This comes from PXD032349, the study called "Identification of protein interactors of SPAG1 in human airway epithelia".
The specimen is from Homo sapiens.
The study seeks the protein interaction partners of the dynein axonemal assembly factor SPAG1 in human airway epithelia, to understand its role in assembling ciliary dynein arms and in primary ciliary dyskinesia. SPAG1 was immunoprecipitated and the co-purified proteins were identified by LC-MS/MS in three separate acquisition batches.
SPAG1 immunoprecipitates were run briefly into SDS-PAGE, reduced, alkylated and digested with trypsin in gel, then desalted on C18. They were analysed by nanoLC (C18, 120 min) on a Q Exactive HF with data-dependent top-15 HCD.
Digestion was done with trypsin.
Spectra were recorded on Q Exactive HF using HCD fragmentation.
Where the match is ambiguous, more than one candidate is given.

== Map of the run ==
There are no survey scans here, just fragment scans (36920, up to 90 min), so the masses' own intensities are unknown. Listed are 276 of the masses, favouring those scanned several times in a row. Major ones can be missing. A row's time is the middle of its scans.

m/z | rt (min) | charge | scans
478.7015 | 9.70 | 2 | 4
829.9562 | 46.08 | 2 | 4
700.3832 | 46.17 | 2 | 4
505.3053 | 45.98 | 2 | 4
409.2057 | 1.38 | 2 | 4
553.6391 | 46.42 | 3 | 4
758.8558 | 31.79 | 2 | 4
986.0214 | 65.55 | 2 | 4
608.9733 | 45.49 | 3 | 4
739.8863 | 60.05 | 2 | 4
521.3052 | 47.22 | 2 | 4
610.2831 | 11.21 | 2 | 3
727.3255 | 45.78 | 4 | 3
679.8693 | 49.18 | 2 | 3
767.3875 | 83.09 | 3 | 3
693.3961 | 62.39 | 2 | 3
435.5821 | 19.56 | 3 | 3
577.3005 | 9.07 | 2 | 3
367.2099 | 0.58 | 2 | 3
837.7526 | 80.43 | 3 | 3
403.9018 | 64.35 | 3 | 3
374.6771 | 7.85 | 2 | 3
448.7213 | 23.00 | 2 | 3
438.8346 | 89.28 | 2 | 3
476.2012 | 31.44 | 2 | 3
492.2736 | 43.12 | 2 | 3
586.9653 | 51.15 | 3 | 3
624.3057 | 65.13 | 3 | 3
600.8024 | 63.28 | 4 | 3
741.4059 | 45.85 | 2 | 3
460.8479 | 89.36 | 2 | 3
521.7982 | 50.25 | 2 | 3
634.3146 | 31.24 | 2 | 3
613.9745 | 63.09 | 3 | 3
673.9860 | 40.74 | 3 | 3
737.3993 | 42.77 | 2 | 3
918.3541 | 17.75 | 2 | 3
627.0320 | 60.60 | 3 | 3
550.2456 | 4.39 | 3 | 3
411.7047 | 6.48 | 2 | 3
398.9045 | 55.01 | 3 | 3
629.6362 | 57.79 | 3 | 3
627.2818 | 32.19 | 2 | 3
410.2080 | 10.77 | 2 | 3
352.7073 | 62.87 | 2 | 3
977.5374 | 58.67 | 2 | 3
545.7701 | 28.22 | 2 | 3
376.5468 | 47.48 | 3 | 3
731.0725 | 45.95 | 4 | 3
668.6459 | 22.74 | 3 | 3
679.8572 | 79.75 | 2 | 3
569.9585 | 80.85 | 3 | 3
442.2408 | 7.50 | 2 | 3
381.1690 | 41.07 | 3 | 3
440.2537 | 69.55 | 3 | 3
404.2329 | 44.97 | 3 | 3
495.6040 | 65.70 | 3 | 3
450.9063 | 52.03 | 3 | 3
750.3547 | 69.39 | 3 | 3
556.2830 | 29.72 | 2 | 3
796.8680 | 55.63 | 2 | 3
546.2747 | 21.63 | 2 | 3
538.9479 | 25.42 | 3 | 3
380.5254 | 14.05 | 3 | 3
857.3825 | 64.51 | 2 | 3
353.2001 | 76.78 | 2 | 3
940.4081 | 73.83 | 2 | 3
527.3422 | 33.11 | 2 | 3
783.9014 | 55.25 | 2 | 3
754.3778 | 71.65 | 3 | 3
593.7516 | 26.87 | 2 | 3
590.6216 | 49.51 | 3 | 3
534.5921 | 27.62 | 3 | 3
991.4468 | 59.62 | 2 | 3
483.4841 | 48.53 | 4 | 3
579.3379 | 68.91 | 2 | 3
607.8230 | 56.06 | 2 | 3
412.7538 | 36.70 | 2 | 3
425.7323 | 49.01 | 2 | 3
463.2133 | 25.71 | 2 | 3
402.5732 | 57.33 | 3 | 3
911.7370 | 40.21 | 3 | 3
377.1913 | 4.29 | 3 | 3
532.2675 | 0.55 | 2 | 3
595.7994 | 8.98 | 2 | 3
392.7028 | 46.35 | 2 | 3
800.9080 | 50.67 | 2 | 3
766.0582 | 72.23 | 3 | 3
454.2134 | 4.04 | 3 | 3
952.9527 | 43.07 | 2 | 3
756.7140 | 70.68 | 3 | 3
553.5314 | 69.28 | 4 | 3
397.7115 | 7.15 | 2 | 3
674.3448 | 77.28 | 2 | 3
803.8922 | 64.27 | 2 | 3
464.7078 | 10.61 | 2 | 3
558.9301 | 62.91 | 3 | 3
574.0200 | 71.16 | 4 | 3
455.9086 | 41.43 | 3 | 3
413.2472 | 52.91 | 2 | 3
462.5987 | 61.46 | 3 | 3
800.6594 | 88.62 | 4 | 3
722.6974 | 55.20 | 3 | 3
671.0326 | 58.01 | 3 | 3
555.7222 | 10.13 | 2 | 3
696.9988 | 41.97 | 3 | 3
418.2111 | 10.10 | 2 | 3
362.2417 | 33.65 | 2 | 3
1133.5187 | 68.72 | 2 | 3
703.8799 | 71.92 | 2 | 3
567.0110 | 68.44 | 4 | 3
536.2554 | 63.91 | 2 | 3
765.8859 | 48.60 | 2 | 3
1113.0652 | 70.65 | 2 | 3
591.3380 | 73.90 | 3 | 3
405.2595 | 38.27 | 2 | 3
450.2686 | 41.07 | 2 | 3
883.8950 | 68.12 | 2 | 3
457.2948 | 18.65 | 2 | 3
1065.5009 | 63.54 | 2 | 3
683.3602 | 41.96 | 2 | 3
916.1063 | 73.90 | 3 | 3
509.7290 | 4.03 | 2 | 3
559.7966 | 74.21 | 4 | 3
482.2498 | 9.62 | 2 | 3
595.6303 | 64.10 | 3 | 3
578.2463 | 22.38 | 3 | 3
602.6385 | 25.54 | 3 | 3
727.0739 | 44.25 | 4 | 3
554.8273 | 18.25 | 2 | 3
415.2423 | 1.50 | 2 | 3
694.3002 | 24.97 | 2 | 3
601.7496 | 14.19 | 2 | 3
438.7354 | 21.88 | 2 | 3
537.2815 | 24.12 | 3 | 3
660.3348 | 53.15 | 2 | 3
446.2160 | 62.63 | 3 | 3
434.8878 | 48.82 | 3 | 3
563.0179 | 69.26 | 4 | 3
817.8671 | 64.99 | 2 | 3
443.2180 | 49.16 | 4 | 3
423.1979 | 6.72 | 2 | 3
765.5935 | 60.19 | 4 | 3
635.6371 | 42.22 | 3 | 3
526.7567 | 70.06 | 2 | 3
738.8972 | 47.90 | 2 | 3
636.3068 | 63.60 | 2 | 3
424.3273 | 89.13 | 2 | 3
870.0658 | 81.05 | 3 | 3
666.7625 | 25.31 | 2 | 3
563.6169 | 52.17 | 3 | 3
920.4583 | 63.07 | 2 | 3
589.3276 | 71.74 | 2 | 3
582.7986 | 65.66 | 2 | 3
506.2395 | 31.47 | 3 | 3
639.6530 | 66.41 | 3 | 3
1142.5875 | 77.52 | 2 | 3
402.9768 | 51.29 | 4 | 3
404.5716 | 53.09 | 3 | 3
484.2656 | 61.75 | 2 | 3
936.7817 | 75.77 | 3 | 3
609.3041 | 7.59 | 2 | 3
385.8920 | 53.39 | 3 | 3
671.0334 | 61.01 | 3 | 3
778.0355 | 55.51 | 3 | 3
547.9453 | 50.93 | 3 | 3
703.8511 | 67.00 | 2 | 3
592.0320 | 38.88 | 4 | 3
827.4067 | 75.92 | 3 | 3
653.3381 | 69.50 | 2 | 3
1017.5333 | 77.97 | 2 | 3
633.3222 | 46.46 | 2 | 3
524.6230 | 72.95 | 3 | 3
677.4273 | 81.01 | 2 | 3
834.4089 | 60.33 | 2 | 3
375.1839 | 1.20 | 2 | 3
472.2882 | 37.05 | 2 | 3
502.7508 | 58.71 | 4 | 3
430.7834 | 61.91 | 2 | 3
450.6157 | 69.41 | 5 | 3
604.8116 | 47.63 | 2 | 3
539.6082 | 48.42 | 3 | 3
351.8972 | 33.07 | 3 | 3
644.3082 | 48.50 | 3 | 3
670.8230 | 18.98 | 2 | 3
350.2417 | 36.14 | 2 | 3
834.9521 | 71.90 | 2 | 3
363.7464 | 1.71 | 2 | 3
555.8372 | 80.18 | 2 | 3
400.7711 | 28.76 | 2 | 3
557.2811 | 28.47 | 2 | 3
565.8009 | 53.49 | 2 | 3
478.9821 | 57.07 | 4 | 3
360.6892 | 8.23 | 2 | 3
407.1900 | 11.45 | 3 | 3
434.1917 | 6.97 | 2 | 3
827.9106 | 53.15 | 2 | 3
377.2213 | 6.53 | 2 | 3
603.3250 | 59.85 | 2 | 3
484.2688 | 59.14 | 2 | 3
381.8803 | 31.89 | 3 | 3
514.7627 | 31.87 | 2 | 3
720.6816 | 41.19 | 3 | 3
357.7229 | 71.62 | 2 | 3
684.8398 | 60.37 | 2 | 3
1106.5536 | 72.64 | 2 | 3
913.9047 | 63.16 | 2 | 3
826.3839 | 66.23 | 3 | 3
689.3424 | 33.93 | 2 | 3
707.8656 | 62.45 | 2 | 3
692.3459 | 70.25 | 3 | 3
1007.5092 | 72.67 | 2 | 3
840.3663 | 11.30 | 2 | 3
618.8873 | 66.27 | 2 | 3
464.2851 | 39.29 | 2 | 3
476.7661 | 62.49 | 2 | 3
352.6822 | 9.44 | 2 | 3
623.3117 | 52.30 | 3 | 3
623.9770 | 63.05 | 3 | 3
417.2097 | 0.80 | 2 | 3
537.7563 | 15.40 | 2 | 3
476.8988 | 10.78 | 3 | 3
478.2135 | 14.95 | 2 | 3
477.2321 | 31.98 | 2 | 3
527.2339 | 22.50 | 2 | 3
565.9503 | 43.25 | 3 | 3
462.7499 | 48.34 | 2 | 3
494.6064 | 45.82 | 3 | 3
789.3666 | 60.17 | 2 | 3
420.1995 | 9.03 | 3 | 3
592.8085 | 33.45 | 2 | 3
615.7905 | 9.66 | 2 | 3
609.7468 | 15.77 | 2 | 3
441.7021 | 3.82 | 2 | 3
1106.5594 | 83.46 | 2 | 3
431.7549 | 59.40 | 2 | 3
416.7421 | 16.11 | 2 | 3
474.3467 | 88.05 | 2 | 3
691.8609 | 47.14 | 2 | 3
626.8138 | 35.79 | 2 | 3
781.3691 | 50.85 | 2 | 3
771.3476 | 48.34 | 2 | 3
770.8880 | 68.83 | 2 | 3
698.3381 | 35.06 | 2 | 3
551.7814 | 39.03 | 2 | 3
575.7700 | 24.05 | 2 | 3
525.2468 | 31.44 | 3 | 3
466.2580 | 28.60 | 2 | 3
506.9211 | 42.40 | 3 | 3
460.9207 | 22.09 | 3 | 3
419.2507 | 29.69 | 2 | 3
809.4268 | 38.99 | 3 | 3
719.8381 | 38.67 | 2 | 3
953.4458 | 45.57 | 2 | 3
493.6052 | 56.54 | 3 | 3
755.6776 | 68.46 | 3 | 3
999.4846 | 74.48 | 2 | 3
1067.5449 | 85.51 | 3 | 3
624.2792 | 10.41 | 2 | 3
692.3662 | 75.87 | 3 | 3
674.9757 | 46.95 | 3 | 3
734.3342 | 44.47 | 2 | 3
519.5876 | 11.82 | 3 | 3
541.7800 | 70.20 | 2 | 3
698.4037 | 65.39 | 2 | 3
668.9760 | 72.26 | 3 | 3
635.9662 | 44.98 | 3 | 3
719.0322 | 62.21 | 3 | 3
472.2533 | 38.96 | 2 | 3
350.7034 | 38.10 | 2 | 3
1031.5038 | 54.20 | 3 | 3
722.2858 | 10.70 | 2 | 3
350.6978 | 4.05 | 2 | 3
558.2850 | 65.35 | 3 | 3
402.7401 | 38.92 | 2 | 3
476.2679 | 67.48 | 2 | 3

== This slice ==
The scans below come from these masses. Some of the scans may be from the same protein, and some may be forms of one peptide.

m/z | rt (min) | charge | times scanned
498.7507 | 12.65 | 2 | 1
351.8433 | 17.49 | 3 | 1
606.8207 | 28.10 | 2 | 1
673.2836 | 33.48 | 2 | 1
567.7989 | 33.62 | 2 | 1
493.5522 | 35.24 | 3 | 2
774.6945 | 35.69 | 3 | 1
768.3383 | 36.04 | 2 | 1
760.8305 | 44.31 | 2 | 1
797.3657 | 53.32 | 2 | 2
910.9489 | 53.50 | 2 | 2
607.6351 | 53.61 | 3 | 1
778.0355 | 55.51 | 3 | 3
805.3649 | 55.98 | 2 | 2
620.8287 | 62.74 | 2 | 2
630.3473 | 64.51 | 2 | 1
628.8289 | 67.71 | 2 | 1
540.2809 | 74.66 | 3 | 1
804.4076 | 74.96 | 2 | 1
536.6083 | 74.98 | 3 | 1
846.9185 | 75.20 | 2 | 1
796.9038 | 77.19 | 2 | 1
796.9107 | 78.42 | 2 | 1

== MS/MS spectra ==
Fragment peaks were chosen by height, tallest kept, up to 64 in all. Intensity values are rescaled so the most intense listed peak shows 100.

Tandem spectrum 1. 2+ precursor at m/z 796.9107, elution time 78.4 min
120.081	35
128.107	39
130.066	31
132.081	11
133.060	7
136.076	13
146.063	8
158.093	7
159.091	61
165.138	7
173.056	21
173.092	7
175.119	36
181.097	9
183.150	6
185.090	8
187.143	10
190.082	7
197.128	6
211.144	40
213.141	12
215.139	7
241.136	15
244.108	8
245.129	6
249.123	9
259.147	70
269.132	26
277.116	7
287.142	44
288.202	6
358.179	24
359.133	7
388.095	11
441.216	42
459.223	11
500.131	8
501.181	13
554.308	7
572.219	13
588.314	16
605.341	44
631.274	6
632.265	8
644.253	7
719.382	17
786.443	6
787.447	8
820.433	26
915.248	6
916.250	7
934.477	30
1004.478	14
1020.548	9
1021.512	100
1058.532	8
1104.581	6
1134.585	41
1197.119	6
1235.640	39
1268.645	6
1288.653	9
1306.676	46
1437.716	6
Identified fragments:
175.119  y1+
605.341  y5+
719.382  y6+
820.433  y7+
934.477  y8+
1021.512  y9+
1134.585  y10+
1235.640  y11+
1306.676  y12+
1437.716  y13+
287.142  b2+
358.179  b3+
459.223  b4+
158.093  y1-NH3+
588.314  y5-NH3+
1004.478  y9-NH3+
1288.653  y12-H2O+
269.132  b2-H2O+
441.216  b4-H2O+
554.308  b5-H2O+
128.107  a1+
259.147  a2+
173.092  internal-AT
185.090  internal-PS
187.143  internal-TL-CO
197.128  internal-TL-H2O
215.139  internal-TL
120.081  imm. F
Assignment: [+42.0106]-LMATLSNTNPSFVR
Confidence: 80%
Competing matches: nothing close
Source protein: Myosin-14 (MYH14, Q7Z406), if the peptide is right

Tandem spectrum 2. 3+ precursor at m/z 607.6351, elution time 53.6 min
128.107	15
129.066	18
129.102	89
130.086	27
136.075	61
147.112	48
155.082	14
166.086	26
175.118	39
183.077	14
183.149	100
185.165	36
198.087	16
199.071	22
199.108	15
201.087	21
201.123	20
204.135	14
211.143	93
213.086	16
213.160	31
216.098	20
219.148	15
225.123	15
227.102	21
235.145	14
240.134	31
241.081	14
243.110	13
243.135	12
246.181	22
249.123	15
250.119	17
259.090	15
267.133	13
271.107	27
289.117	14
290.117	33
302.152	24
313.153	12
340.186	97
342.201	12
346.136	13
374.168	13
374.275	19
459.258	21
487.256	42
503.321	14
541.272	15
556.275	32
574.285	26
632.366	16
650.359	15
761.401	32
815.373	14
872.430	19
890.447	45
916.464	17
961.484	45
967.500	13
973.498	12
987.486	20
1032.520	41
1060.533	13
Identified fragments:
147.112  y1+
246.181  y2+
374.275  y3+
503.321  y4+
632.366  y5+
761.401  y6+
890.447  y7+
961.484  y8+
1032.520  y9+
211.143  b2+
340.186  b3+
487.256  b4+
574.285  b5+
129.102  y1-H2O+
130.086  y1-NH3+
872.430  y7-H2O+
556.275  b5-H2O+
183.149  a2+
459.258  a4+
183.077  internal-AE-H2O
198.087  internal-SQ-H2O
201.087  internal-AE
216.098  internal-SQ
241.081  internal-EE-H2O
259.090  internal-EE
374.168  internal-SSQA
Assignment: [+26.0157]-LAEFSSQAAEEEEKVK
Confidence: 90%
Competing matches: nothing close
Source protein: Myosin-14 (MYH14, Q7Z406)

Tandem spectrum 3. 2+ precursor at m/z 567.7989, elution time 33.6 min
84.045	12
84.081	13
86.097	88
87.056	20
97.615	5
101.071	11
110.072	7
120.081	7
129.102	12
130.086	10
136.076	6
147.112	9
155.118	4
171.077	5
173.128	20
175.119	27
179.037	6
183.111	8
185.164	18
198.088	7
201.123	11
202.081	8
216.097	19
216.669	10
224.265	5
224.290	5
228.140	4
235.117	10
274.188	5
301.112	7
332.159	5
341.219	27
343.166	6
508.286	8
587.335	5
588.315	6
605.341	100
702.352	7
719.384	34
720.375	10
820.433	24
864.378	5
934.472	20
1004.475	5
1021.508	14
Identified fragments:
175.119  y1+
274.188  y2+
508.286  y4+
605.341  y5+
719.384  y6+
820.433  y7+
934.472  y8+
1021.508  y9+
201.123  b2+
587.335  y5-H2O+
588.315  y5-NH3+
702.352  y6-NH3+
1004.475  y9-NH3+
183.111  b2-H2O+
173.128  a2+
198.088  internal-NT-H2O
202.081  internal-SN
216.097  internal-NT
332.159  internal-PSF
86.097  imm. L/I
87.056  imm. N
120.081  imm. F
Assignment: LSNTNPSFVR
Confidence: 99%
Competing matches: nothing close
Source protein: Myosin-14 (MYH14, Q7Z406)

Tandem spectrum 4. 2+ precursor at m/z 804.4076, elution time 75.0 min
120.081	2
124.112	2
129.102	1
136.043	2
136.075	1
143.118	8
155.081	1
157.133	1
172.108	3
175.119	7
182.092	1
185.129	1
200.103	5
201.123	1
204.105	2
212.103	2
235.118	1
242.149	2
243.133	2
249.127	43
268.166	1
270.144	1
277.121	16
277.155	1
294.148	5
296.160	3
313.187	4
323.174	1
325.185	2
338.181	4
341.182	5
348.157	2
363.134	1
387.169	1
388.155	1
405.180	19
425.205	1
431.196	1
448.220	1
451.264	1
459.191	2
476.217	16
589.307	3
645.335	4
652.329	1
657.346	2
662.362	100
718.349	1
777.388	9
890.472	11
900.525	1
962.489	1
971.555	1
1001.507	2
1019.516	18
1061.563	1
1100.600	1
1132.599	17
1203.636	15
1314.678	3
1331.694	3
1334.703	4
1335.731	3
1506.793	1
Identified fragments:
175.119  y1+
338.181  y2+
451.264  y3+
662.362  y5+
777.388  y6+
890.472  y7+
1019.516  y8+
1132.599  y9+
1203.636  y10+
1331.694  y11+
277.121  b2+
405.180  b3+
476.217  b4+
589.307  b5+
718.349  b6+
645.335  y5-NH3+
1001.507  y8-H2O+
1314.678  y11-NH3+
657.346  y11-H2O++
387.169  b3-H2O+
388.155  b3-NH3+
459.191  b4-NH3+
136.043  a1+
249.127  a2+
448.220  a4+
157.133  internal-AL-CO
172.108  internal-QA-CO
185.129  internal-AL
200.103  internal-QA
212.103  internal-PN
242.149  internal-IQ
243.133  internal-LE
277.155  internal-LY
313.187  internal-IQA
325.185  internal-PNL
136.075  imm. Y
Assignment: M[+31.9898]IQALELDPNLYR
Confidence: 85%
Competing matches: nothing close
Source protein: Myosin-14 (MYH14, Q7Z406)

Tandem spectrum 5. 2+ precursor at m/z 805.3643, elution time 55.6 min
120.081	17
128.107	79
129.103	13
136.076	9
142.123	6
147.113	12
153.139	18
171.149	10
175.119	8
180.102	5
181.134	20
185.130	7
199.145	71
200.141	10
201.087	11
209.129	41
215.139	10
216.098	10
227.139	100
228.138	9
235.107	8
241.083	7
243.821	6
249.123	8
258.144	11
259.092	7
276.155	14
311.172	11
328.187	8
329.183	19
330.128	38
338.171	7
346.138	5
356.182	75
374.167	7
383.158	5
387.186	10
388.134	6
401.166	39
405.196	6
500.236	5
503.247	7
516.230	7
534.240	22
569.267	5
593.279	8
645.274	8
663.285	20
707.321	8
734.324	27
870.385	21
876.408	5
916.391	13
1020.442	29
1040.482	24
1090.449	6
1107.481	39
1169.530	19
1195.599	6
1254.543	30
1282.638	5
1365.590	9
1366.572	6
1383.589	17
Identified fragments:
147.113  y1+
276.155  y2+
405.196  y3+
534.240  y4+
663.285  y5+
734.324  y6+
1020.442  y9+
1107.481  y10+
1254.543  y11+
1383.589  y12+
227.139  b2+
356.182  b3+
503.247  b4+
876.408  b8+
129.103  y1-H2O+
258.144  y2-H2O+
387.186  y3-H2O+
516.230  y4-H2O+
645.274  y5-H2O+
916.391  y8-NH3+
1090.449  y10-NH3+
1365.590  y12-H2O+
1366.572  y12-NH3+
209.129  b2-H2O+
338.171  b3-H2O+
128.107  a1+
199.145  a2+
328.187  a3+
201.087  internal-AE
216.098  internal-SQ
235.107  internal-FS
241.083  internal-EE-H2O
259.092  internal-EE
330.128  internal-AEE
374.167  internal-SSQA
388.134  internal-EEE
401.166  internal-AAEE
120.081  imm. F
Assignment: [+42.0106]-LAEFSSQAAEEEEK
Confidence: 65%
Competing matches: nothing close
Source protein: Myosin-14 (MYH14, Q7Z406), if the peptide is right

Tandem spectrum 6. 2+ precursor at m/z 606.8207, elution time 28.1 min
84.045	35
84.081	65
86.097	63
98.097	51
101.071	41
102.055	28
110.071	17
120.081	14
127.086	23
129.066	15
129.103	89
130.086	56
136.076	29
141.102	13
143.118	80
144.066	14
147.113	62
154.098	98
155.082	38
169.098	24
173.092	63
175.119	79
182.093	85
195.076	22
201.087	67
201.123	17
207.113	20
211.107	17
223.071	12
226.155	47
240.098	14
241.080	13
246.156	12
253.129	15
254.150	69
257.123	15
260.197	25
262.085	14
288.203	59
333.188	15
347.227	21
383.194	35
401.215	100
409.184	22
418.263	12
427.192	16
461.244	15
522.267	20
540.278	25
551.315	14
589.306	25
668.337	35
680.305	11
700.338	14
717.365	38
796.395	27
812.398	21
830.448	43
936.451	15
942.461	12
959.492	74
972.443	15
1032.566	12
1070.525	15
Identified fragments:
175.119  y1+
246.156  y2+
333.188  y3+
461.244  y4+
589.306  y5+
717.365  y6+
830.448  y7+
959.492  y8+
254.150  b2+
383.194  b3+
700.338  y6-NH3+
942.461  y8-NH3+
1070.525  y9-NH3+
98.097  a1+
226.155  a2+
84.045  imm. E-H2O
86.097  imm. L/I
101.071  imm. Q
102.055  imm. E
Assignment: [+26.0157]-VQELQQQSAR
Confidence: 90%
Competing matches: nothing close
Source protein: Myosin-14 (MYH14, Q7Z406)

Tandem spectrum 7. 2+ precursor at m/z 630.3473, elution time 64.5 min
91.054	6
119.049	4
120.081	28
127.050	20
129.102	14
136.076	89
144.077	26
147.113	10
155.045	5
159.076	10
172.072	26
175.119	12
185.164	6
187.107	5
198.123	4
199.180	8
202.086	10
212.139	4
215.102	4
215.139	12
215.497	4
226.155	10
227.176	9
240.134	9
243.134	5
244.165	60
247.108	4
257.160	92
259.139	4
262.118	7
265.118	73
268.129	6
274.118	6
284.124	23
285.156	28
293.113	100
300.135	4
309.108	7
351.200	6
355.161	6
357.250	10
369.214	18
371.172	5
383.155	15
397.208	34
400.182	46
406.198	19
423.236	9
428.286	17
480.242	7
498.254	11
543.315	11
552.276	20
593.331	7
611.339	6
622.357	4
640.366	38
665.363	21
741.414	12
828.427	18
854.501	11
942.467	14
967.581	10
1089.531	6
Identified fragments:
147.113  y1+
244.165  y2+
357.250  y3+
428.286  y4+
543.315  y5+
640.366  y6+
741.414  y7+
854.501  y8+
967.581  y9+
293.113  b2+
406.198  b3+
129.102  y1-H2O+
226.155  y2-H2O+
265.118  a2+
199.180  internal-IL-CO
215.139  internal-LT
227.176  internal-IL
243.134  internal-EI
284.124  internal-PN[+0.9840]A
397.208  internal-PN[+0.9840]AI
136.076  imm. Y
Assignment: YEILTPN[+0.9840]AIPK
Confidence: 99%
Competing matches: nothing close
Source protein: Myosin-14 (MYH14, Q7Z406) (or a close relative)

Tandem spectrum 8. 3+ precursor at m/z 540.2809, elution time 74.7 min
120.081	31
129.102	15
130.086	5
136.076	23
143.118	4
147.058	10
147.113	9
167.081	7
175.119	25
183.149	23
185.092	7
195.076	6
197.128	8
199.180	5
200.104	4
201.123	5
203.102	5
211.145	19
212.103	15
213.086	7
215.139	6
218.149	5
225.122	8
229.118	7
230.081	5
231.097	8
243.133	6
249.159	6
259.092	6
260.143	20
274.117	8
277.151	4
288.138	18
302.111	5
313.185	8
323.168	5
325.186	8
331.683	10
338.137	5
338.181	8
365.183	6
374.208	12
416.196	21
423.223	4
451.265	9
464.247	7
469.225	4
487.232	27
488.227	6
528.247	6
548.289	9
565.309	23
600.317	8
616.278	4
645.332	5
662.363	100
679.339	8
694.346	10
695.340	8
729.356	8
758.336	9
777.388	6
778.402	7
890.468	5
Relative to scan 4, this peptide measures about 11.02 Da heavier. Shared peaks include that scan's y1+, y2+, y3+, y5+, y6+ and y7+. Moved by the same mass: that scan's b2+ to 288.138, b3+ to 416.196, b4+ to 487.232, b5+ to 600.317, b6+ to 729.356.
Identified fragments:
175.119  y1+
338.181  y2+
451.265  y3+
565.309  y4+
662.363  y5+
331.683  y5++
777.388  y6+
890.468  y7+
288.138  b2+
416.196  b3+
487.232  b4+
600.317  b5+
729.356  b6+
548.289  y4-NH3+
645.332  y5-NH3+
323.168  y5-NH3++
469.225  b4-H2O+
147.058  a1+
260.143  a2+
185.092  internal-DP-CO
200.104  internal-QA
201.123  internal-LD-CO
212.103  internal-PN
213.086  internal-DP
215.139  internal-LE-CO
225.122  internal-LE-H2O
229.118  internal-LD
243.133  internal-LE
313.185  internal-IQA
325.186  internal-PNL
136.076  imm. Y
Assignment: [+43.0058]-MIQALELDPNLYR
Confidence: 80%
Competing matches: nothing close
Source protein: Myosin-14 (MYH14, Q7Z406), if the peptide is right

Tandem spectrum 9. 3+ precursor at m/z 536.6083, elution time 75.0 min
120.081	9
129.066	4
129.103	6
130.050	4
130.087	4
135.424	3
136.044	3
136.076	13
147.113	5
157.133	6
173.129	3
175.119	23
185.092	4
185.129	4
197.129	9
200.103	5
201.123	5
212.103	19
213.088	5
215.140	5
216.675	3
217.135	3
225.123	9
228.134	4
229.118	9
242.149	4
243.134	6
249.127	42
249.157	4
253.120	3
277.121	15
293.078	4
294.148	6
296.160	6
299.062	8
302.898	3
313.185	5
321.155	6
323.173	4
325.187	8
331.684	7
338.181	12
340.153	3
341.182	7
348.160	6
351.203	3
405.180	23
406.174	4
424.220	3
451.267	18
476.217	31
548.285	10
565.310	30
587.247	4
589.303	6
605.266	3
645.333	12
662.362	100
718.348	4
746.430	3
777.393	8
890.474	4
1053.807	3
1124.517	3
Same neutral mass as scan 4, in a different charge state and at about the same time. The peaks in common include scan 4's b5+, b6+, y1+, y2+, y3+, y5+, y6+ and y7+.
Identified fragments:
175.119  y1+
338.181  y2+
451.267  y3+
565.310  y4+
662.362  y5+
331.684  y5++
777.393  y6+
890.474  y7+
277.121  b2+
405.180  b3+
476.217  b4+
589.303  b5+
718.348  b6+
321.155  y2-NH3+
548.285  y4-NH3+
645.333  y5-NH3+
323.173  y5-NH3++
136.044  a1+
249.127  a2+
157.133  internal-AL-CO
185.092  internal-DP-CO
185.129  internal-AL
200.103  internal-QA
201.123  internal-LD-CO
212.103  internal-PN
213.088  internal-DP
215.140  internal-LE-CO
225.123  internal-LE-H2O
228.134  internal-NL
229.118  internal-LD
242.149  internal-IQ
243.134  internal-LE
313.185  internal-IQA
325.187  internal-PNL
136.076  imm. Y
Assignment: M[+31.9898]IQALELDPNLYR
Confidence: 85%
Competing matches: nothing close
Source protein: Myosin-14 (MYH14, Q7Z406)

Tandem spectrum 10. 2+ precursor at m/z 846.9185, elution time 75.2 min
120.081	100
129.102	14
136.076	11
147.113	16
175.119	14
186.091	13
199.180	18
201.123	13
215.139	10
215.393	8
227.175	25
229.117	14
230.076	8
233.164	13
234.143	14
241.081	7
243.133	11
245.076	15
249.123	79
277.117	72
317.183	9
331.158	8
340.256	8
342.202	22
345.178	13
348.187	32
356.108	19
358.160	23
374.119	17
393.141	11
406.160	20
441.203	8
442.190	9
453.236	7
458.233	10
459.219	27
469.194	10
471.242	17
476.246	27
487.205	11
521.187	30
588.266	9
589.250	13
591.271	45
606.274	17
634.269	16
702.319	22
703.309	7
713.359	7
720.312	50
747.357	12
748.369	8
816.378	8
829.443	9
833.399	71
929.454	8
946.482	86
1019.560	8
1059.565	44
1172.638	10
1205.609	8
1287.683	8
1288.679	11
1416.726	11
Identified fragments:
147.113  y1+
234.143  y2+
348.187  y3+
476.246  y4+
591.271  y5+
720.312  y6+
833.399  y7+
946.482  y8+
1059.565  y9+
1287.683  y11+
1416.726  y12+
277.117  b2+
406.160  b3+
521.187  b4+
634.269  b5+
747.357  b6+
129.102  y1-H2O+
331.158  y3-NH3+
458.233  y4-H2O+
459.219  y4-NH3+
816.378  y7-NH3+
929.454  y8-NH3+
249.123  a2+
606.274  a5+
199.180  internal-LL-CO
201.123  internal-DL-CO
215.139  internal-LE-CO
227.175  internal-LL
229.117  internal-DL
243.133  internal-LE
245.076  internal-ED
340.256  internal-LLL
342.202  internal-DLL
356.108  internal-EED-H2O
358.160  internal-EDL
374.119  internal-EED
471.242  internal-EDLL
487.205  internal-EEDL
120.081  imm. F
1288.679  y11+ iso1
Assignment: FEEDLLLLEDQNSK
Confidence: 99%
Competing matches: nothing close
Source protein: Myosin-14 (MYH14, Q7Z406)

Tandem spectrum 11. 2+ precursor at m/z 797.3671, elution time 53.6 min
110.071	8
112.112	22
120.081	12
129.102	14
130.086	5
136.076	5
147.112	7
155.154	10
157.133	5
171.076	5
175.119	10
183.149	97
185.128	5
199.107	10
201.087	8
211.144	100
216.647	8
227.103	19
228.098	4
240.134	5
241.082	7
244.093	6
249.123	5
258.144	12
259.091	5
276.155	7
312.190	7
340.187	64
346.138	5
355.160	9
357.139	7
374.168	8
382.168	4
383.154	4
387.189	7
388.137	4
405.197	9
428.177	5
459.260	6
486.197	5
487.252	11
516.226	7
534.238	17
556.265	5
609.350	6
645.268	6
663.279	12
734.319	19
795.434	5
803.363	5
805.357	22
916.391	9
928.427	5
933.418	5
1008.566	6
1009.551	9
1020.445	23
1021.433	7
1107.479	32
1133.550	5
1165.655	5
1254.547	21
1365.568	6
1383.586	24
Compared with scan 2, this peptide measures about 227.16 Da lighter. Shared peaks include that scan's b2+, b3+, b4+ and y1+. Shifted by that mass: scan 2's y4+ to 276.155 (y2+ here), y5+ to 405.197 (y3+ here), y6+ to 534.238 (y4+ here), y7+ to 663.279 (y5+ here), y8+ to 734.319 (y6+ here).
Identified fragments:
147.112  y1+
276.155  y2+
405.197  y3+
534.238  y4+
663.279  y5+
734.319  y6+
805.357  y7+
933.418  y8+
1020.445  y9+
1107.479  y10+
1254.547  y11+
1383.586  y12+
211.144  b2+
340.187  b3+
487.252  b4+
129.102  y1-H2O+
130.086  y1-NH3+
258.144  y2-H2O+
387.189  y3-H2O+
516.226  y4-H2O+
645.268  y5-H2O+
916.391  y8-NH3+
1365.568  y12-H2O+
112.112  a1+
183.149  a2+
312.190  a3+
459.260  a4+
201.087  internal-AE
241.082  internal-EE-H2O
259.091  internal-EE
374.168  internal-SSQA
388.137  internal-EEE
120.081  imm. F
Assignment: [+26.0157]-LAEFSSQAAEEEEK
Confidence: 85%
Competing matches: nothing close
Source protein: Myosin-14 (MYH14, Q7Z406)

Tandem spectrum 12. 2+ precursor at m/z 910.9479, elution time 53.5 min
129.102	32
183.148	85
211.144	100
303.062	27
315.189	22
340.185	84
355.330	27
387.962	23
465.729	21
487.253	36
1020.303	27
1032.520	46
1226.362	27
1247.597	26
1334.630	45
Identified fragments:
1032.520  y9+
1247.597  y11+
1334.630  y12+
211.144  b2+
340.185  b3+
487.253  b4+
129.102  y1-H2O+
183.148  a2+
Assignment: [+26.0157]-LAEFSSQAAEEEEKVK
Confidence: 40%
Competing matches: nothing close
Source protein: Myosin-14 (MYH14, Q7Z406), if the peptide is right

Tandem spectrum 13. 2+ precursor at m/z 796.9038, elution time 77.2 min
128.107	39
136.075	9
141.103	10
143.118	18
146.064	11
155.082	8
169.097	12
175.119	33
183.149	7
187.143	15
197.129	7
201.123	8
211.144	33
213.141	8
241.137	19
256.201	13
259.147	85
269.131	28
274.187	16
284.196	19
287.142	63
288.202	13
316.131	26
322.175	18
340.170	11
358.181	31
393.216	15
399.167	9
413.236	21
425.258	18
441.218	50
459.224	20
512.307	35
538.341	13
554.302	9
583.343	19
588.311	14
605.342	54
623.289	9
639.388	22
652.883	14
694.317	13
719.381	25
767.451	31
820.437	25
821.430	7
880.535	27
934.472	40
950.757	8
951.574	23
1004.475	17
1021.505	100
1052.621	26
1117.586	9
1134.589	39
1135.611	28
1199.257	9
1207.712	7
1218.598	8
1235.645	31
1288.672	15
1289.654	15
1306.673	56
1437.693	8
Against scan 3, the neutral mass is about 458.21 Da heavier. Shared peaks include scan 3's y1+, y2+, y5+, y6+, y7+, y8+ and y9+.
Identified fragments:
175.119  y1+
274.187  y2+
605.342  y5+
719.381  y6+
820.437  y7+
934.472  y8+
1021.505  y9+
1134.589  y10+
1235.645  y11+
1306.673  y12+
287.142  b2+
358.181  b3+
459.224  b4+
588.311  y5-NH3+
1004.475  y9-NH3+
1218.598  y11-NH3+
1288.672  y12-H2O+
1289.654  y12-NH3+
269.131  b2-H2O+
340.170  b3-H2O+
441.218  b4-H2O+
554.302  b5-H2O+
128.107  a1+
259.147  a2+
201.123  internal-LS
Assignment: [+42.0106]-LMATLSNTNPSFVR
Confidence: 65%
Competing matches: nothing close
Source protein: Myosin-14 (MYH14, Q7Z406), if the peptide is right

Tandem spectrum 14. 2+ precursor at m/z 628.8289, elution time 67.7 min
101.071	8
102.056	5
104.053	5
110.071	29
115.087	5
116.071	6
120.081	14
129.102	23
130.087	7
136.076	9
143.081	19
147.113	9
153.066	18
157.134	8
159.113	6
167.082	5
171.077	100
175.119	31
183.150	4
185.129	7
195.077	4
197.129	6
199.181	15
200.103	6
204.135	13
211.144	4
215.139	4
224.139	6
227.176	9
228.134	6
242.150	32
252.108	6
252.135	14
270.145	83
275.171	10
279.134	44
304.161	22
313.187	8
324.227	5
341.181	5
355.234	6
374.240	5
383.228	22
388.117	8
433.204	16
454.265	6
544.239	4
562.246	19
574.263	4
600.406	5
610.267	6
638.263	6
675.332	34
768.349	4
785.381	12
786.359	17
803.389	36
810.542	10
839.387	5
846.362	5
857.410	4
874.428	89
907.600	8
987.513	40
Identified fragments:
175.119  y1+
304.161  y2+
433.204  y3+
562.246  y4+
675.332  y5+
803.389  y6+
874.428  y7+
987.513  y8+
171.077  b2+
270.145  b3+
383.228  b4+
454.265  b5+
544.239  y4-H2O+
785.381  y6-H2O+
786.359  y6-NH3+
153.066  b2-H2O+
252.135  b3-H2O+
143.081  a2+
242.150  a3+
355.234  a4+
157.134  internal-LA-CO
185.129  internal-LA
200.103  internal-AQ
313.187  internal-LAQ
101.071  imm. Q
102.056  imm. E
Assignment: [+42.0106]-AGVLAQLEEER
Confidence: 85%
Competing matches: nothing close
Source protein: Myosin-14 (MYH14, Q7Z406)

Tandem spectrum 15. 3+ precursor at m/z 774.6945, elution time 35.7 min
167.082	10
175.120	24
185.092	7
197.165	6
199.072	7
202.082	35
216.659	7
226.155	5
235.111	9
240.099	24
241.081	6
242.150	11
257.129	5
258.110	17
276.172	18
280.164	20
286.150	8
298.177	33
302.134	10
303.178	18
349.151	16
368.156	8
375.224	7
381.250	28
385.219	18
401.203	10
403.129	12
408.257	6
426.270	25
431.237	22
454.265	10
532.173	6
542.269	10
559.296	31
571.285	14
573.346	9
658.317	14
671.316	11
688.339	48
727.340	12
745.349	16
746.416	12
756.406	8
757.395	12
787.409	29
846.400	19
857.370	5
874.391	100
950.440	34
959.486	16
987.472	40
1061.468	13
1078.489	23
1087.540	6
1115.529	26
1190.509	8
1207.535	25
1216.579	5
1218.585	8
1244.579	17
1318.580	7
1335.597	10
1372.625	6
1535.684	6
Identified fragments:
175.120  y1+
303.178  y2+
431.237  y3+
559.296  y4+
688.339  y5+
787.409  y6+
950.440  y7+
1078.489  y8+
1207.535  y9+
1335.597  y10+
385.219  b3+
571.285  b5+
286.150  b5++
658.317  b6+
745.349  b7+
874.391  b8+
987.472  b9+
1115.529  b10+
1244.579  b11+
1372.625  b12+
1535.684  b13+
542.269  y4-NH3+
671.316  y5-NH3+
1061.468  y8-NH3+
1190.509  y9-NH3+
1318.580  y10-NH3+
727.340  b7-H2O+
857.370  b8-NH3+
846.400  a8+
959.486  a9+
1087.540  a10+
1216.579  a11+
240.099  internal-QE-H2O
242.150  internal-LQ
258.110  internal-QE
Assignment: RLDGESSELQEQM[+31.9898]VEQQQR
Confidence: 90%
Competing matches: nothing close
Source protein: Myosin-14 (MYH14, Q7Z406)

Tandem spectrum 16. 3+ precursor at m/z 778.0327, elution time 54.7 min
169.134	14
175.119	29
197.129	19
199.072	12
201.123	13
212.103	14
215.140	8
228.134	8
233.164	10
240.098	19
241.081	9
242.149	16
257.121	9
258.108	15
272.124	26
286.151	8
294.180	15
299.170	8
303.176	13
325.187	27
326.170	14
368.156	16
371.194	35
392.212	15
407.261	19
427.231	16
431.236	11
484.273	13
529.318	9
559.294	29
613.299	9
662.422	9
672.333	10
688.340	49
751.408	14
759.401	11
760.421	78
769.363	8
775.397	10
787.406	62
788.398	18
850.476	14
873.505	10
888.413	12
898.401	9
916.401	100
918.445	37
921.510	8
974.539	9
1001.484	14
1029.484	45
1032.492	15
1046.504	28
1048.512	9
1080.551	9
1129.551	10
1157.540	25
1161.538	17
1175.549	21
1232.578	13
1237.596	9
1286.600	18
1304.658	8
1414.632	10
Compared with scan 15, the neutral mass is about 10.01 Da heavier. Shared peaks include that scan's y1+, y2+, y3+, y4+, y5+ and y6+.
Identified fragments:
175.119  y1+
303.176  y2+
431.236  y3+
559.294  y4+
688.340  y5+
787.406  y6+
918.445  y7+
1046.504  y8+
1175.549  y9+
427.231  b3+
613.299  b5+
916.401  b8+
1029.484  b9+
1157.540  b10+
286.151  y2-NH3+
1001.484  a9+
1129.551  a10+
240.098  internal-QE-H2O
242.149  internal-LQ
258.108  internal-QE
371.194  internal-ELQ
Assignment: [+42.0106]-RLDGESSELQEQMVEQQQR
Confidence: 65%
Competing matches: nothing close
Source protein: Myosin-14 (MYH14, Q7Z406), if the peptide is right

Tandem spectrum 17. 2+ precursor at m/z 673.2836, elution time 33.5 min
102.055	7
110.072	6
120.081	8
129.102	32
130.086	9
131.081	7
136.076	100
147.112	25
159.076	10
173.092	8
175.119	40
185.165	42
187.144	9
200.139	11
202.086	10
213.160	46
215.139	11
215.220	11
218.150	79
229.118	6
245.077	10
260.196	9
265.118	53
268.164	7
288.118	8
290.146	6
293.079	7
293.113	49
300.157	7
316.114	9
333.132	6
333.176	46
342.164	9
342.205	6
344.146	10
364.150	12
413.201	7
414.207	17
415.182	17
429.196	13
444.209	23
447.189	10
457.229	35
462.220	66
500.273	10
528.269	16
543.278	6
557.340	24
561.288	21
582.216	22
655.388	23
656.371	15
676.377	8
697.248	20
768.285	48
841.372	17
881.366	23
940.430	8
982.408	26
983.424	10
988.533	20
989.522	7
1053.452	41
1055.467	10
Identified fragments:
175.119  y1+
290.146  y2+
582.216  y4+
697.248  y5+
768.285  y6+
881.366  y7+
982.408  y8+
1053.452  y9+
293.113  b2+
364.150  b3+
447.189  b4-H2O+
265.118  a2+
300.157  internal-IAD
102.055  imm. E
136.076  imm. Y
Assignment: YEATIADM[+31.9898]EDR
Confidence: 90%
Competing matches: nothing close
Source protein: Myosin-14 (MYH14, Q7Z406)

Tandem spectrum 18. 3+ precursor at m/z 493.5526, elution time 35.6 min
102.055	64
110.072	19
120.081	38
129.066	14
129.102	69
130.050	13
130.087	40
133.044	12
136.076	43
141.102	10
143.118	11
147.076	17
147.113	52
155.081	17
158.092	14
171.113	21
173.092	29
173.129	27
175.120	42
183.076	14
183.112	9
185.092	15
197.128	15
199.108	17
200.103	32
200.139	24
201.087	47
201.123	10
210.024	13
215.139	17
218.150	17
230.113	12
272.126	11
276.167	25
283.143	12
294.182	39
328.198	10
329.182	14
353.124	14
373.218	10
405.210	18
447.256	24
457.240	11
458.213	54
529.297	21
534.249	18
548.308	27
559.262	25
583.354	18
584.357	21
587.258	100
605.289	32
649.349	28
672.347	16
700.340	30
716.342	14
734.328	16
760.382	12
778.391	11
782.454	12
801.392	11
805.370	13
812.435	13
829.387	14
Identified fragments:
175.120  y1+
276.167  y2+
405.210  y3+
534.249  y4+
605.289  y5+
734.328  y6+
805.370  y7+
201.087  b2+
272.126  b3+
158.092  y1-NH3+
183.076  b2-H2O+
173.092  a2+
102.055  imm. E
133.044  imm. C(cam)
Assignment: AEAELC[+57.0215]AEAEETR
Confidence: 99%
Competing matches: nothing close
Source protein: Myosin-14 (MYH14, Q7Z406)
Likely interfering peptide: RWDELETTTQAK/3 at m/z 493.25, with y1+ 147.113, y2+ 218.150, y4+ 447.256, b3+ 458.213, y5+ 548.308, b4+ 587.258, y6+ 649.349, b5+ 700.340, y7+ 778.391, b6+ 829.387

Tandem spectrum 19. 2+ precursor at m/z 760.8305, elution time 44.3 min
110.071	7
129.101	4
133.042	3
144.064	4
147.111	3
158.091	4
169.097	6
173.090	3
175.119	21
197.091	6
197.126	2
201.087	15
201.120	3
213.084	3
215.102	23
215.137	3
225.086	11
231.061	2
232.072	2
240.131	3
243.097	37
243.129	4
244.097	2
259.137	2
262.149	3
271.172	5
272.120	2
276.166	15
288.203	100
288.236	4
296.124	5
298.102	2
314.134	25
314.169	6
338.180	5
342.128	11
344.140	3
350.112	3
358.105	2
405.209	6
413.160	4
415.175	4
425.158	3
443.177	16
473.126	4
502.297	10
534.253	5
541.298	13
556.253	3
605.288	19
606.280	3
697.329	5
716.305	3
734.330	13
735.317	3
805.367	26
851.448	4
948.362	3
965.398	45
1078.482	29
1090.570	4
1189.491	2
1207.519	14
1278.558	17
Against scan 18, this peptide measures about 42.01 Da heavier. The peaks in common include that scan's y1+, y2+, y3+, y4+, y5+, y6+ and y7+. Shifted by that mass: scan 18's b2+ to 243.097, b3+ to 314.134.
Identified fragments:
175.119  y1+
276.166  y2+
405.209  y3+
534.253  y4+
605.288  y5+
734.330  y6+
805.367  y7+
965.398  y8+
1078.482  y9+
1207.519  y10+
1278.558  y11+
243.097  b2+
314.134  b3+
443.177  b4+
158.091  y1-NH3+
259.137  y2-NH3+
225.086  b2-H2O+
296.124  b3-H2O+
215.102  a2+
173.090  internal-EA-CO
201.087  internal-EA
314.169  internal-AEL
133.042  imm. C(cam)
Assignment: [+42.0106]-AEAELC[+57.0215]AEAEETR
Confidence: 75%
Competing matches: nothing close
Source protein: Myosin-14 (MYH14, Q7Z406), if the peptide is right

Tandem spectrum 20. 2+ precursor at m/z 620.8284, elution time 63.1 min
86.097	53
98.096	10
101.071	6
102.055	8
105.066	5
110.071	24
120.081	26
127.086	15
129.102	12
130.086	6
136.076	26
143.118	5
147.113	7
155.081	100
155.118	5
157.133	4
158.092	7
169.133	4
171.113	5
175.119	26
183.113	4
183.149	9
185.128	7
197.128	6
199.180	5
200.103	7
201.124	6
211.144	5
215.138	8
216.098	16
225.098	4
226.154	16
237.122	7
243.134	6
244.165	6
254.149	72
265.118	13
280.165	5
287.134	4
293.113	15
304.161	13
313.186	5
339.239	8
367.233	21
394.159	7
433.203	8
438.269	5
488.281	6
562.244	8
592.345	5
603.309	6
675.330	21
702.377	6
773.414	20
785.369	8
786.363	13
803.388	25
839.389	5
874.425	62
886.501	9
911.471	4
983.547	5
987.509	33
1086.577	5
Compared with scan 14, the neutral mass is about 16.00 Da lighter. Recurring here: that scan's y1+, y2+, y3+, y4+, y5+, y6+, y7+ and y8+. Moved by the same mass: that scan's b2+ to 155.081, b3+ to 254.149, b4+ to 367.233, b5+ to 438.269.
Identified fragments:
175.119  y1+
304.161  y2+
433.203  y3+
562.244  y4+
675.330  y5+
803.388  y6+
874.425  y7+
987.509  y8+
1086.577  y9+
155.081  b2+
254.149  b3+
367.233  b4+
438.269  b5+
158.092  y1-NH3+
287.134  y2-NH3+
786.363  y6-NH3+
127.086  a2+
226.154  a3+
339.239  a4+
157.133  internal-LA-CO
185.128  internal-LA
200.103  internal-AQ
215.138  internal-LE-CO
243.134  internal-LE
313.186  internal-LAQ
86.097  imm. L/I
101.071  imm. Q
102.055  imm. E
Assignment: [+26.0157]-AGVLAQLEEER
Confidence: 90%
Competing matches: nothing close
Source protein: Myosin-14 (MYH14, Q7Z406)

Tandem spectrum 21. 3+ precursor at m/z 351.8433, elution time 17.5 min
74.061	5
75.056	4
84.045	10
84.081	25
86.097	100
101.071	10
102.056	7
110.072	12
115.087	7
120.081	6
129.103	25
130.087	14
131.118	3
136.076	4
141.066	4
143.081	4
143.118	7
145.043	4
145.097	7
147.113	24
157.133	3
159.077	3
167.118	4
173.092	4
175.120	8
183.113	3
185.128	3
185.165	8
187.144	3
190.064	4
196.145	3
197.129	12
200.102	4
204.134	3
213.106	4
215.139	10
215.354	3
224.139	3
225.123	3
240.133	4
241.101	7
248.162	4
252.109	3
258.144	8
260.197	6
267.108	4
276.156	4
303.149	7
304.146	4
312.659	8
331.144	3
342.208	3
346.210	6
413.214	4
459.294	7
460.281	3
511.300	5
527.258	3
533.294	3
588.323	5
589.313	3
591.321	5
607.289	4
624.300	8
Identified fragments:
147.113  y1+
74.061  y1++
276.156  y2+
413.214  y3+
312.659  y5++
331.144  b2+
129.103  y1-H2O+
130.087  y1-NH3+
258.144  y2-H2O+
607.289  y5-NH3+
304.146  y5-NH3++
190.064  a1+
303.149  a2+
527.258  precursor++
197.129  internal-VP
252.109  internal-NH
267.108  internal-HE
84.045  imm. E-H2O
84.081  imm. K-NH3
86.097  imm. L/I
102.056  imm. E
110.072  imm. H
Assignment: [+57.0215]-C[+57.0215]IVPNHEK
Confidence: 70%
Competing matches: nothing close
Source protein: Myosin-14 (MYH14, Q7Z406), if the peptide is right

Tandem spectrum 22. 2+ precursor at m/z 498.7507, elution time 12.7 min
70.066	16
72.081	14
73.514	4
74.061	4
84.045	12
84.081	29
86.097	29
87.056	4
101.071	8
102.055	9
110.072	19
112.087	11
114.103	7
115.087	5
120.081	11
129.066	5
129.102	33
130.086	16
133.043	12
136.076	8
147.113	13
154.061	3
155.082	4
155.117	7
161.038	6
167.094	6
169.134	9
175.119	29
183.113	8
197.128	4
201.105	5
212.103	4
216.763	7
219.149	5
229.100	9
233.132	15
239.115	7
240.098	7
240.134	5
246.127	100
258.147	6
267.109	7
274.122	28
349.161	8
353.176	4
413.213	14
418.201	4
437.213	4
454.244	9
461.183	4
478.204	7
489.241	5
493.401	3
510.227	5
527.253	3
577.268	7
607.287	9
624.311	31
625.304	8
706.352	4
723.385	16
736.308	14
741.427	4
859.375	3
Identified fragments:
147.113  y1+
413.213  y3+
527.253  y4+
624.311  y5+
723.385  y6+
274.122  b2+
129.102  y1-H2O+
130.086  y1-NH3+
258.147  y2-H2O+
510.227  y4-NH3+
607.287  y5-NH3+
706.352  y6-NH3+
133.043  a1+
246.127  a2+
169.134  internal-VP-CO
197.128  internal-VP
212.103  internal-PN
239.115  internal-HE-CO
267.109  internal-HE
349.161  internal-PNH
478.204  internal-PNHE
70.066  imm. P
72.081  imm. V
84.045  imm. E-H2O
84.081  imm. K-NH3
86.097  imm. L/I
87.056  imm. N
102.055  imm. E
110.072  imm. H
Assignment: C[+57.0215]IVPNHEK
Confidence: 99%
Competing matches: nothing close
Source protein: Myosin-14 (MYH14, Q7Z406)

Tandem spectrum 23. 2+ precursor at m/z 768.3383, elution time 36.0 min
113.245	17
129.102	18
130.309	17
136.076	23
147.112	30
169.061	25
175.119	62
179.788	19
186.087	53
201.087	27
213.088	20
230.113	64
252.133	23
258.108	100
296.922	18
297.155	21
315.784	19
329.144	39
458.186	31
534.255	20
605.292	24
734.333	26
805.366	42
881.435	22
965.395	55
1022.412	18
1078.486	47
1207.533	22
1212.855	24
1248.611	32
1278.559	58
Identified fragments:
175.119  y1+
534.255  y4+
605.292  y5+
734.333  y6+
805.366  y7+
965.395  y8+
1078.486  y9+
1207.533  y10+
1278.559  y11+
258.108  b2+
329.144  b3+
458.186  b4+
230.113  a2+
201.087  internal-EA
Assignment: [+57.0215]-AEAELC[+57.0215]AEAEETR
Confidence: 45%
Competing matches: AE[+57.0215]AELC[+57.0215]AEAEETR 25%
These differ only in where the modification sits.
Source protein: Myosin-14 (MYH14, Q7Z406), if the peptide is right

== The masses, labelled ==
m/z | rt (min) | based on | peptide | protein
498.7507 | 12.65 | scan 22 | C[+57.0215]IVPNHEK | MYH14
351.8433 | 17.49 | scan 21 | [+57.0215]-C[+57.0215]IVPNHEK (uncertain) | MYH14, if the peptide is right
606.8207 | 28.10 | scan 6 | [+26.0157]-VQELQQQSAR | MYH14
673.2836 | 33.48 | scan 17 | YEATIADM[+31.9898]EDR | MYH14
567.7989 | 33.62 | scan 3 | LSNTNPSFVR | MYH14
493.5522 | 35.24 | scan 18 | AEAELC[+57.0215]AEAEETR | MYH14
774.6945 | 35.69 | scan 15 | RLDGESSELQEQM[+31.9898]VEQQQR | MYH14
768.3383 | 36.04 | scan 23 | [+57.0215]-AEAELC[+57.0215]AEAEETR (only a guess) | MYH14, if the peptide is right
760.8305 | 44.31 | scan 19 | [+42.0106]-AEAELC[+57.0215]AEAEETR (uncertain) | MYH14, if the peptide is right
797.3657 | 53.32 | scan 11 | [+26.0157]-LAEFSSQAAEEEEK | MYH14
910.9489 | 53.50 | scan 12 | [+26.0157]-LAEFSSQAAEEEEKVK (only a guess) | MYH14, if the peptide is right
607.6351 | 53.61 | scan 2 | [+26.0157]-LAEFSSQAAEEEEKVK | MYH14
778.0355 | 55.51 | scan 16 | [+42.0106]-RLDGESSELQEQMVEQQQR (uncertain) | MYH14, if the peptide is right
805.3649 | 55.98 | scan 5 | [+42.0106]-LAEFSSQAAEEEEK (uncertain) | MYH14, if the peptide is right
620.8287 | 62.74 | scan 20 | [+26.0157]-AGVLAQLEEER | MYH14
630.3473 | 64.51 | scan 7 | YEILTPN[+0.9840]AIPK | MYH14 (or a close relative)
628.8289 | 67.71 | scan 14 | [+42.0106]-AGVLAQLEEER | MYH14
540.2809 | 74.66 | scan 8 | [+43.0058]-MIQALELDPNLYR (uncertain) | MYH14, if the peptide is right
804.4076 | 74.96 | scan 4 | M[+31.9898]IQALELDPNLYR | MYH14
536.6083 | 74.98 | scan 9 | M[+31.9898]IQALELDPNLYR | MYH14
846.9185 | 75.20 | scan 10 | FEEDLLLLEDQNSK | MYH14
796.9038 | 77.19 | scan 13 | [+42.0106]-LMATLSNTNPSFVR (uncertain) | MYH14, if the peptide is right
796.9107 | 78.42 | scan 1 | [+42.0106]-LMATLSNTNPSFVR (uncertain) | MYH14, if the peptide is right

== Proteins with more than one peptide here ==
- Scans 2, 3, 4, 6, 7, 9, 10, 11, 14, 15, 17, 18, 20 and 22: 12 peptides of Myosin-14 (MYH14, Q7Z406). These scans cover residues 685-702, 745-755, 767-779, 789-799, 881-890, 915-927, 1000-1013, 1025-1040, 1049-1059 and 1076-1094 of its 1995 residues. 1 of the peptides could also come from a close relative. Scans 1, 5, 8, 12, 13, 16, 19, 21 and 23 may belong here too.